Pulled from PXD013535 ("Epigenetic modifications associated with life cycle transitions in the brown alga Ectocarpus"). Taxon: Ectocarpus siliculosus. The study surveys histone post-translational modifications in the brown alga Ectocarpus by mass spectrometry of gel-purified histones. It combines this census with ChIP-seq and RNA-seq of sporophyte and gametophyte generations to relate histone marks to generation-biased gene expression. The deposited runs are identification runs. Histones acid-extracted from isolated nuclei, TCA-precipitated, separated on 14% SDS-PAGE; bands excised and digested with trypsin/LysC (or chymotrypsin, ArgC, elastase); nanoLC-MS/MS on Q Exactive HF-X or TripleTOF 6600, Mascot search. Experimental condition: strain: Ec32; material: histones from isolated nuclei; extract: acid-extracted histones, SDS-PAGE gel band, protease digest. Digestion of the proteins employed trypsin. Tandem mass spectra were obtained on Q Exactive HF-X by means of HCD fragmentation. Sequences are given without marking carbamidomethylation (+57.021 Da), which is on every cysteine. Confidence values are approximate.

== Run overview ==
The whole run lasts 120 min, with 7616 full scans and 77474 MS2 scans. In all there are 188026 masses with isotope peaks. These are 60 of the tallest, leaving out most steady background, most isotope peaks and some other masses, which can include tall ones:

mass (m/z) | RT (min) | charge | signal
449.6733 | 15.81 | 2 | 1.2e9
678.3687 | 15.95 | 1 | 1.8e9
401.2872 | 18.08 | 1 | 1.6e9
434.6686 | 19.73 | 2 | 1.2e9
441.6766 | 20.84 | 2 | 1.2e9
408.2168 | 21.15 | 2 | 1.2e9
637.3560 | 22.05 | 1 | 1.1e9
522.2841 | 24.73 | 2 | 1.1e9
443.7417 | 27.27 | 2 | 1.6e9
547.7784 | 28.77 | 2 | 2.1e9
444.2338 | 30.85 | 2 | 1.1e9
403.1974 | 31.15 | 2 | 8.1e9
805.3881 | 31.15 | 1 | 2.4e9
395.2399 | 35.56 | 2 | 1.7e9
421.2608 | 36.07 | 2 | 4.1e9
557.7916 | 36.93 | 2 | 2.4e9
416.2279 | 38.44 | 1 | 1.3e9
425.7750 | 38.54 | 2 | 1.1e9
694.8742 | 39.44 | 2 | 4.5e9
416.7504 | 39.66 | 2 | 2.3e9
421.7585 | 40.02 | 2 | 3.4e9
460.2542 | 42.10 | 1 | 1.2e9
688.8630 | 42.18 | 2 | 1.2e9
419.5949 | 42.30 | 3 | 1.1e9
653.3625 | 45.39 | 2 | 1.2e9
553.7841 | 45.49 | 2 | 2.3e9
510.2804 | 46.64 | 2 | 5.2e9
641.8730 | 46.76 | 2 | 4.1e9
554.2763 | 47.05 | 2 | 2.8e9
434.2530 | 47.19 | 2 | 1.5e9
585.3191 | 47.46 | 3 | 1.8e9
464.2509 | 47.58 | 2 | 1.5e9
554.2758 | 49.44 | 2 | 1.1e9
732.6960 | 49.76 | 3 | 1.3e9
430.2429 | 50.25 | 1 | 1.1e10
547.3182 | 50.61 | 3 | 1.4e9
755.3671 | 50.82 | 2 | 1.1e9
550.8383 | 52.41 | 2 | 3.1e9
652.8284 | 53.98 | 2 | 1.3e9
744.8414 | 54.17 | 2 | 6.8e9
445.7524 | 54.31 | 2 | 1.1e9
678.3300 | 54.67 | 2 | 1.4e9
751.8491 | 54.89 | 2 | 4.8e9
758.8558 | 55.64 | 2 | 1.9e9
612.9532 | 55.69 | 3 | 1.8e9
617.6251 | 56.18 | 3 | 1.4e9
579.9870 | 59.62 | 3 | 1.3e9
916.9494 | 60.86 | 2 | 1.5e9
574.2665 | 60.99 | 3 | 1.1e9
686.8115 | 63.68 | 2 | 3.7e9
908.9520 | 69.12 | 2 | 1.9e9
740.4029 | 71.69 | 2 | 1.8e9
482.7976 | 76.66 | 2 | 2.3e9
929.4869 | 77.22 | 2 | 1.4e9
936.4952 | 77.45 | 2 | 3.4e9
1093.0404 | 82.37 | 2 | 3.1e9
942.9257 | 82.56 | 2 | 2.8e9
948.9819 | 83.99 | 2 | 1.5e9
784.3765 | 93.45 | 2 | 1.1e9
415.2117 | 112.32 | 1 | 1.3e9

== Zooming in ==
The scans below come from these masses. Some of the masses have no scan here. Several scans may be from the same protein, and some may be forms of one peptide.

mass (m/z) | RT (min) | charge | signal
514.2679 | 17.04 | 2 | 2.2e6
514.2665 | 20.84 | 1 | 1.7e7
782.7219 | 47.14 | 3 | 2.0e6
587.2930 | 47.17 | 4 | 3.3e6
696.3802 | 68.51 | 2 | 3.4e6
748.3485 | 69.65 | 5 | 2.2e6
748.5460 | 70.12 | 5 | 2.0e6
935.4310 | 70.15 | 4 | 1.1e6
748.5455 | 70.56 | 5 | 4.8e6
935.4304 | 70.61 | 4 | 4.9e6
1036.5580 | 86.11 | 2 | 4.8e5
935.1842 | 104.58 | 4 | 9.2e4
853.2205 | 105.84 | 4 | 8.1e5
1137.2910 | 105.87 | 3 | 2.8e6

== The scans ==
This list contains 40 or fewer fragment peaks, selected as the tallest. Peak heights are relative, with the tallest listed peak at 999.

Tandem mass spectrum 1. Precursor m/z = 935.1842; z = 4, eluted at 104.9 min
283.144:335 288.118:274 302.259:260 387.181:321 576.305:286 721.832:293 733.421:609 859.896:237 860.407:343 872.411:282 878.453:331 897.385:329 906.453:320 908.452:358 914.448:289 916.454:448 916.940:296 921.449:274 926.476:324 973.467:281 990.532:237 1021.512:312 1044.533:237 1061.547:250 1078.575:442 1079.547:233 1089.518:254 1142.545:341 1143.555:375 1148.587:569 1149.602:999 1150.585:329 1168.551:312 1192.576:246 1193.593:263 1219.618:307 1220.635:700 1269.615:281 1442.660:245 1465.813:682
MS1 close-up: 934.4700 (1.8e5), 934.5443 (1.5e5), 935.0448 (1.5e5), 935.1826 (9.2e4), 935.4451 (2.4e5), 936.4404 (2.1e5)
Sequence: YFNDADLHETADYTHIIYIGNEDLNSHSAATAR
Confidence in the match: 0.90
Source protein: Uncharacterized protein (Esi_0103_0021, D8LCE7)
Matched peaks:
576.305 y_6
914.448 y_9
1142.545 y_11
1442.660 y_14
721.832 y_14(2+)
859.896 y_16(2+)
916.454 y_17(2+)
921.449 y_25(3+)
897.385 b_15(2+)
1168.551 b_20-NH3(2+)
283.144 a_2
288.118 int(TAD)
1143.555 y_11 iso1

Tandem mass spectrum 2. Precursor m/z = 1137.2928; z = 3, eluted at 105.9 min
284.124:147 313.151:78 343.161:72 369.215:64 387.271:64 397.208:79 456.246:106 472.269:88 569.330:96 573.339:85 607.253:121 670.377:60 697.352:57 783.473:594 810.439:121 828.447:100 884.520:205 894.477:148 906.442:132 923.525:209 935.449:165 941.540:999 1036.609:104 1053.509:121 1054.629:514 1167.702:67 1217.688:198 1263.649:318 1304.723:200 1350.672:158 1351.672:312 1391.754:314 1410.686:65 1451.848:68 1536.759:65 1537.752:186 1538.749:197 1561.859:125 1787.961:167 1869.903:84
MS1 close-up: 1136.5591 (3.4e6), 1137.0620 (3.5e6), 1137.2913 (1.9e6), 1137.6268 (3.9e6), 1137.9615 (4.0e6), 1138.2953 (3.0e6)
Sequence: LIDAGVTGTILLGNIGNPEGLSSYIGTPLGEIVR
Confidence in the match: 0.90
Source protein: Uncharacterized protein (Esi_0103_0021, D8LCE7)
Matched peaks:
387.271 y_3
573.339 y_5
783.473 y_7
884.520 y_8
1217.688 y_11
1304.723 y_12
1391.754 y_13
1561.859 y_15
1787.961 y_17
894.477 y_17(2+)
569.330 b_6
670.377 b_7
828.447 b_9
1167.702 b_12
1451.848 b_15
810.439 b_9-H2O
923.525 b_10-H2O
1036.609 b_11-H2O
284.124 int(PEG)
343.161 int(DAGV)
369.215 int(IGTP)
397.208 int(PEGL)

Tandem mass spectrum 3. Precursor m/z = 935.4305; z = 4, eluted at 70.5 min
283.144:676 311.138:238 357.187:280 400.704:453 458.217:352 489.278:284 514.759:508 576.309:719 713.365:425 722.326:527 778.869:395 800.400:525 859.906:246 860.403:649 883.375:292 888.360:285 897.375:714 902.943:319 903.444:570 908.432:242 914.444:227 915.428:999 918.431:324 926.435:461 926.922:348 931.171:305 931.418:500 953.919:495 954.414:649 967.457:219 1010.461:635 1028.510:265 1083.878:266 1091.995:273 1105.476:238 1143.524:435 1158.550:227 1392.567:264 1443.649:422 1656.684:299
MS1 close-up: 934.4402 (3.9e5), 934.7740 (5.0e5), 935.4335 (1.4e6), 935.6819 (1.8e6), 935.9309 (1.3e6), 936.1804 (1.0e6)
Relative to scan 1, this peptide measures about 0.99 Da heavier. Shared peaks include scan 1's b_15(2+) and y_6. Shifted by that mass, divided by the ion's charge: that scan's y_9 to 915.428, y_11 to 1143.524, y_14 to 1443.649, y_14(2+) to 722.326, y_16(2+) to 860.403.
Sequence: YFNDADLHETADYTHIIYIGNEDLN(+0.98)SHSAATAR
Confidence in the match: 0.99
Source protein: Uncharacterized protein (Esi_0103_0021, D8LCE7)
Matched peaks:
489.278 y_5
576.309 y_6
713.365 y_7
357.187 y_7(2+)
800.400 y_8
400.704 y_8(2+)
915.428 y_9
458.217 y_9(2+)
1028.510 y_10
514.759 y_10(2+)
1143.524 y_11
1443.649 y_14
722.326 y_14(2+)
778.869 y_15(2+)
860.403 y_16(2+)
967.457 y_26(3+)
311.138 b_2
1392.567 b_12
1656.684 b_14
897.375 b_15(2+)
953.919 b_16(2+)
1010.461 b_17(2+)
1091.995 b_18(2+)
908.432 y_17-NH3(2+)
888.360 b_15-H2O(2+)
283.144 a_2
931.171 prec-NH3(4+)
931.418 prec-NH3(4+) iso1
954.414 b_16(2+) iso1

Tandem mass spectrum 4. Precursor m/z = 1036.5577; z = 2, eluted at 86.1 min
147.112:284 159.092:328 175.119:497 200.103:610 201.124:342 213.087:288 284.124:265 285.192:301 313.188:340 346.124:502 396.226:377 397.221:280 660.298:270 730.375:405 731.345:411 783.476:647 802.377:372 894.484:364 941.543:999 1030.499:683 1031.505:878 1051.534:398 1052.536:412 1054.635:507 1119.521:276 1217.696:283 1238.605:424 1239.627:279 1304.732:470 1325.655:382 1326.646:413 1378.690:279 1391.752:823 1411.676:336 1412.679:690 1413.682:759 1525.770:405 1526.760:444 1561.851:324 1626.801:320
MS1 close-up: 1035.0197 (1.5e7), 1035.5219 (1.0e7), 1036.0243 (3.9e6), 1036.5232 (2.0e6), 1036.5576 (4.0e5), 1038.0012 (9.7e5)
Relative to scan 2, this peptide measures about 1337.76 Da lighter. Shared peaks include that scan's y_7, y_11, y_12, y_13, y_15 and y_17(2+).
Sequence: IGNPEGLSSYIGTPLGEIVR
Confidence in the match: 0.90
Source protein: Uncharacterized protein (Esi_0103_0021, D8LCE7)
Matched peaks:
175.119 y_1
783.476 y_7
941.543 y_9
1054.635 y_10
1217.696 y_11
1304.732 y_12
1391.752 y_13
1561.851 y_15
894.484 y_17(2+)
284.124 int(PEG)

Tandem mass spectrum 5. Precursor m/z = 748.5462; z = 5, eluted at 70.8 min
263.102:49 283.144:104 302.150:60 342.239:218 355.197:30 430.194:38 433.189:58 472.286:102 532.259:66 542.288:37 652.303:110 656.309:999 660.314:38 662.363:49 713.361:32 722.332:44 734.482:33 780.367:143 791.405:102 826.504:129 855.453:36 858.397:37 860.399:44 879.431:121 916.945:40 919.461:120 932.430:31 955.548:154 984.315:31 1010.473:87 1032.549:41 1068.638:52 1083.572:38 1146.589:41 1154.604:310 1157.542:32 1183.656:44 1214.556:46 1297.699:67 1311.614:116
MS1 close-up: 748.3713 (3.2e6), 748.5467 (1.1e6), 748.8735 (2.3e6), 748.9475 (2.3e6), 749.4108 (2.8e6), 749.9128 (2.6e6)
Sequence: YFNDADLHETADYTHIIYIGN(+0.98)EDLNSHSAATAR
Confidence in the match: 0.30
Other possibilities: YFNDADLHETADYTHIIYIGNEDLN(+0.98)SHSAATAR, 0.20; something unlisted, 0.50
Localization is not certain.
Source protein: Uncharacterized protein (Esi_0103_0021, D8LCE7), if the peptide is right
Matched peaks, taking the likeliest candidate:
713.361 y_7
722.332 y_14(2+)
860.399 y_16(2+)
916.945 y_17(2+)
1010.473 b_17(2+)
283.144 a_2

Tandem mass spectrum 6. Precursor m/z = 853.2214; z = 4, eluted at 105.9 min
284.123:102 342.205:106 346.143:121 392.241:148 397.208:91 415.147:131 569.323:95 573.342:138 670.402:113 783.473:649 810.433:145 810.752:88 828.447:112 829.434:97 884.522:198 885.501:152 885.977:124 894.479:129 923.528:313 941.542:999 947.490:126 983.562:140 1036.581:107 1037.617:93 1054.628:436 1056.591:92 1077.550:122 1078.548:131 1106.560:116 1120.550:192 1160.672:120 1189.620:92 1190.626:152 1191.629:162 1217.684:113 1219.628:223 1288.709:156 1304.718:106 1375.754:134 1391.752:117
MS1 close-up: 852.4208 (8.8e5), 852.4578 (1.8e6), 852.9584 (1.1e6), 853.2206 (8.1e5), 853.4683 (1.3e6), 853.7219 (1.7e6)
The same neutral mass as scan 2, in a different charge state and at about the same time. The peaks in common include scan 2's b_9, y_5, y_7, y_8, y_11, y_12, y_13 and y_17(2+).
Sequence: LIDAGVTGTILLGNIGNPEGLSSYIGTPLGEIVR
Confidence in the match: 0.90
Source protein: Uncharacterized protein (Esi_0103_0021, D8LCE7)
Matched peaks:
573.342 y_5
783.473 y_7
392.241 y_7(2+)
884.522 y_8
1217.684 y_11
1304.718 y_12
1391.752 y_13
894.479 y_17(2+)
342.205 b_3
569.323 b_6
828.447 b_9
941.542 b_10
1054.628 b_11
1037.617 y_10-NH3
885.977 y_17-NH3(2+)
810.433 b_9-H2O
923.528 b_10-H2O
284.123 int(PEG)
397.208 int(PEGL)

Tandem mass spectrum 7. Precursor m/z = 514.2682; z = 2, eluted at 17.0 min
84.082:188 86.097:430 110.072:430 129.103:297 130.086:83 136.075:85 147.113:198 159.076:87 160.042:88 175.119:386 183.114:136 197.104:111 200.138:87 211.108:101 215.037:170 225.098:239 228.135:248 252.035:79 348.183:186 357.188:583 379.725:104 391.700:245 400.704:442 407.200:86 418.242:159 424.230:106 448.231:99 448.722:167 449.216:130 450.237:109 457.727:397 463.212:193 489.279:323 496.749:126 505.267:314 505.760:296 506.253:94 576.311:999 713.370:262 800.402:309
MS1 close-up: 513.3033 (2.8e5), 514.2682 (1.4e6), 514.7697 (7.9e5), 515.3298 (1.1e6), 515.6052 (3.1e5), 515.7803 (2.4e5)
Relative to scan 3, this peptide measures about 2711.17 Da lighter. The peaks in common include that scan's y_5, y_6, y_7, y_7(2+), y_8 and y_8(2+).
Sequence: LNSHSAATAR
Confidence in the match: 0.99
Source protein: Uncharacterized protein (Esi_0103_0021, D8LCE7)
Matched peaks:
175.119 y_1
418.242 y_4
489.279 y_5
576.311 y_6
713.370 y_7
357.188 y_7(2+)
800.402 y_8
400.704 y_8(2+)
457.727 y_9(2+)
228.135 b_2
348.183 y_7-H2O(2+)
448.722 y_9-H2O(2+)
449.216 y_9-NH3(2+)
211.108 b_2-NH3
200.138 a_2
505.267 prec-H2O(2+)
505.760 prec-NH3(2+)
159.076 int(SA)
197.104 int(SH-CO)
225.098 int(SH)
86.097 L/I immonium
110.072 H immonium

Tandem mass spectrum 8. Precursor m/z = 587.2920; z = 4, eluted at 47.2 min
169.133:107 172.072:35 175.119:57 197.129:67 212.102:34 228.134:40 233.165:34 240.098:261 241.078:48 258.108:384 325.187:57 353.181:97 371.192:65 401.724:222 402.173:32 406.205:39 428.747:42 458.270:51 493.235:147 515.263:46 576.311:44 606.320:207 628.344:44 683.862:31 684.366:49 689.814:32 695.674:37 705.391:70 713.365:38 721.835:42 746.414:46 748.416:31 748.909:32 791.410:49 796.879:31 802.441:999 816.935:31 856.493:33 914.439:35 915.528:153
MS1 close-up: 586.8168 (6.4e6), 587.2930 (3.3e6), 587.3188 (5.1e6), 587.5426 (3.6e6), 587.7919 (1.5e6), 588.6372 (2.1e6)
Against scan 7, the neutral mass is about 1318.62 Da heavier. The peaks in common include scan 7's y_1, y_6 and y_7.
Sequence: YTHIIYIGNEDLNSHSAATAR
Confidence in the match: 0.90
Source protein: Uncharacterized protein (Esi_0103_0021, D8LCE7)
Matched peaks:
175.119 y_1
576.311 y_6
713.365 y_7
914.439 y_9
721.835 y_14(2+)
402.173 b_3
515.263 b_4
628.344 b_5
791.410 b_6

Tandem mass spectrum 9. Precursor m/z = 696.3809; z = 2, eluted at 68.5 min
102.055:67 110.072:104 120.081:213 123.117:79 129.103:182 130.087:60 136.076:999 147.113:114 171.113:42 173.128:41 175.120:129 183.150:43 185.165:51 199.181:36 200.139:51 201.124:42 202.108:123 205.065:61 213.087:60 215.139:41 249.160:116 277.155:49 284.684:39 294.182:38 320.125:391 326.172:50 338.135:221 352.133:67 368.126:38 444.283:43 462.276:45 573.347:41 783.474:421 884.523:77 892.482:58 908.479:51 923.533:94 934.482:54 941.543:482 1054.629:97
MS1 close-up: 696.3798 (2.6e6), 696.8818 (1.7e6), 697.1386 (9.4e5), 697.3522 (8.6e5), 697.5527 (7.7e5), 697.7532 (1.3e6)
Against scan 4, the neutral mass is about 680.35 Da lighter. Recurring here: scan 4's y_1, y_7, y_9 and y_10.
Sequence: SSYIGTPLGEIVR
Confidence in the match: 0.90
Source protein: Uncharacterized protein (Esi_0103_0021, D8LCE7)
Matched peaks:
175.120 y_1
783.474 y_7
884.523 y_8
941.543 y_9
1054.629 y_10
338.135 b_3
923.533 y_9-H2O
320.125 b_3-H2O
171.113 int(IG)
249.160 int(YI-CO)
277.155 int(YI)
102.055 E immonium
136.076 Y immonium

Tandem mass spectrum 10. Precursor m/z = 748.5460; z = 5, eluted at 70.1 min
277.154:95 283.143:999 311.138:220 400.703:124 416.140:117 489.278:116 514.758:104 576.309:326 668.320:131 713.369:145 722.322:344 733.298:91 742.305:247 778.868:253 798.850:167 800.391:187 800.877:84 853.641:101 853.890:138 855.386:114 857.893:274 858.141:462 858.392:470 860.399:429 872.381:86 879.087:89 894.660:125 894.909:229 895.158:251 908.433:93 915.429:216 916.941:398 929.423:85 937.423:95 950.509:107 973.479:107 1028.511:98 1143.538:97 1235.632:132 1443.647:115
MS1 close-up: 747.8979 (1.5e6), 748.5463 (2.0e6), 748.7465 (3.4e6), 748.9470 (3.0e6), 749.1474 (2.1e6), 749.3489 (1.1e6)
The same neutral mass as scan 3, at another charge and at about the same time. The peaks in common include that scan's y_9, y_10, y_10(2+), y_11, y_14, y_14(2+), y_15(2+) and y_16(2+).
Sequence: YFNDADLHETADYTHIIYIGNEDLN(+0.98)SHSAATAR
Confidence in the match: 0.90
Source protein: Uncharacterized protein (Esi_0103_0021, D8LCE7)
Matched peaks:
489.278 y_5
576.309 y_6
713.369 y_7
400.703 y_8(2+)
915.429 y_9
1028.511 y_10
514.758 y_10(2+)
1143.538 y_11
1443.647 y_14
722.322 y_14(2+)
778.868 y_15(2+)
860.399 y_16(2+)
916.941 y_17(2+)
973.479 y_18(2+)
311.138 b_2
908.433 y_17-NH3(2+)
283.143 a_2
277.154 int(IY)
416.140 int(NDAD)

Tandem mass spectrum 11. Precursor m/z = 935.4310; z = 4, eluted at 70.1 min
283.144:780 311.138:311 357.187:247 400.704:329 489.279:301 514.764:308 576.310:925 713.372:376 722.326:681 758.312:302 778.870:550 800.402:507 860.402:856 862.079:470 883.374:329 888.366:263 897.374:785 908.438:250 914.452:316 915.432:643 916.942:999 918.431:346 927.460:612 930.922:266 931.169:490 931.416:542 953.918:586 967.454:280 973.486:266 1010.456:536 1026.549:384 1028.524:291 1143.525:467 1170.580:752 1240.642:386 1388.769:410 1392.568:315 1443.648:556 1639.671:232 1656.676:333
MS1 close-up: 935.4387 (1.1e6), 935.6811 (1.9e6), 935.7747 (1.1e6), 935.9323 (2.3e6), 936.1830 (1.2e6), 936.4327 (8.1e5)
Same neutral mass as scan 10, in a different charge state and at about the same time. Recurring here: scan 10's y_9, y_10(2+), y_14, y_14(2+), y_15(2+), y_16(2+), y_17(2+) and y_18(2+).
Sequence: YFNDADLHETADYTHIIYIGNEDLN(+0.98)SHSAATAR
Confidence in the match: 0.98
Source protein: Uncharacterized protein (Esi_0103_0021, D8LCE7)
Matched peaks:
489.279 y_5
576.310 y_6
713.372 y_7
357.187 y_7(2+)
800.402 y_8
400.704 y_8(2+)
915.432 y_9
514.764 y_10(2+)
1443.648 y_14
722.326 y_14(2+)
778.870 y_15(2+)
860.402 y_16(2+)
916.942 y_17(2+)
973.486 y_18(2+)
967.454 y_26(3+)
311.138 b_2
1392.568 b_12
1656.676 b_14
897.374 b_15(2+)
953.918 b_16(2+)
1010.456 b_17(2+)
908.438 y_17-NH3(2+)
1639.671 b_14-NH3
888.366 b_15-H2O(2+)
283.144 a_2
930.922 prec-H2O(4+)
931.169 prec-NH3(4+)
931.416 prec-NH3(4+) iso1

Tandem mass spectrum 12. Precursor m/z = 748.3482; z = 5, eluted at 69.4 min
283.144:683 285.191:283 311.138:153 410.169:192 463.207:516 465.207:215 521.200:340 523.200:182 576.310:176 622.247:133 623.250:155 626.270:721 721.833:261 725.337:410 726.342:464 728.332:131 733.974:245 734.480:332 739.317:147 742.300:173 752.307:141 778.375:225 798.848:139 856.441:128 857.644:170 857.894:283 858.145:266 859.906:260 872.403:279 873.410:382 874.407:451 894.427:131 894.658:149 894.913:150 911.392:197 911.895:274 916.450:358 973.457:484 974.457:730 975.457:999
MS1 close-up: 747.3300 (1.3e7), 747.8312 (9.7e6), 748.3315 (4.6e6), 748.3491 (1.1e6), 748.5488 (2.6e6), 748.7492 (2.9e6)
The same neutral mass as scan 1, in a different charge state, but 36 min earlier. Recurring here: that scan's y_6, y_14(2+), y_16(2+) and y_17(2+).
Sequence: YFNDADLHETADYTHIIYIGNEDLNSHSAATAR
Confidence in the match: 0.60
Other possibilities: something unlisted, 0.40
Source protein: Uncharacterized protein (Esi_0103_0021, D8LCE7), if the peptide is right
Matched peaks:
576.310 y_6
721.833 y_14(2+)
778.375 y_15(2+)
859.906 y_16(2+)
916.450 y_17(2+)
311.138 b_2
728.332 b_18(3+)
283.144 a_2

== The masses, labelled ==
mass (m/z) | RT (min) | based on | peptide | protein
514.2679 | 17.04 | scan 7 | LNSHSAATAR | Uncharacterized protein (D8LCE7)
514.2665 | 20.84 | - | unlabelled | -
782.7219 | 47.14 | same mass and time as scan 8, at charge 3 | YTHIIYIGNEDLNSHSAATAR | Uncharacterized protein (D8LCE7)
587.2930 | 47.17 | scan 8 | YTHIIYIGNEDLNSHSAATAR | Uncharacterized protein (D8LCE7)
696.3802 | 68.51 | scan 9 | SSYIGTPLGEIVR | Uncharacterized protein (D8LCE7)
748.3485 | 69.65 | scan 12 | YFNDADLHETADYTHIIYIGNEDLNSHSAATAR (uncertain) | Uncharacterized protein (D8LCE7), if the peptide is right
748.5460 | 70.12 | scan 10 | YFNDADLHETADYTHIIYIGNEDLN(+0.98)SHSAATAR | Uncharacterized protein (D8LCE7)
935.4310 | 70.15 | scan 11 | YFNDADLHETADYTHIIYIGNEDLN(+0.98)SHSAATAR | Uncharacterized protein (D8LCE7)
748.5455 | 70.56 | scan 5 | YFNDADLHETADYTHIIYIGN(+0.98)EDLNSHSAATAR (only a guess) | Uncharacterized protein (D8LCE7), if the peptide is right
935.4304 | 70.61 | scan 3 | YFNDADLHETADYTHIIYIGNEDLN(+0.98)SHSAATAR | Uncharacterized protein (D8LCE7)
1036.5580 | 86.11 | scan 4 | IGNPEGLSSYIGTPLGEIVR | Uncharacterized protein (D8LCE7)
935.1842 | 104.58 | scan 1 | YFNDADLHETADYTHIIYIGNEDLNSHSAATAR | Uncharacterized protein (D8LCE7)
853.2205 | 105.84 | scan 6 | LIDAGVTGTILLGNIGNPEGLSSYIGTPLGEIVR | Uncharacterized protein (D8LCE7)
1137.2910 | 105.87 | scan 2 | LIDAGVTGTILLGNIGNPEGLSSYIGTPLGEIVR | Uncharacterized protein (D8LCE7)

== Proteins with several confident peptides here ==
- Scans 1, 2, 3, 4, 6, 7, 8, 9, 10 and 11: 6 peptides of Uncharacterized protein (Esi_0103_0021, D8LCE7). These scans cover residues 159-191 and 240-273 of its 430 residues. Scans 5 and 12 may belong here too.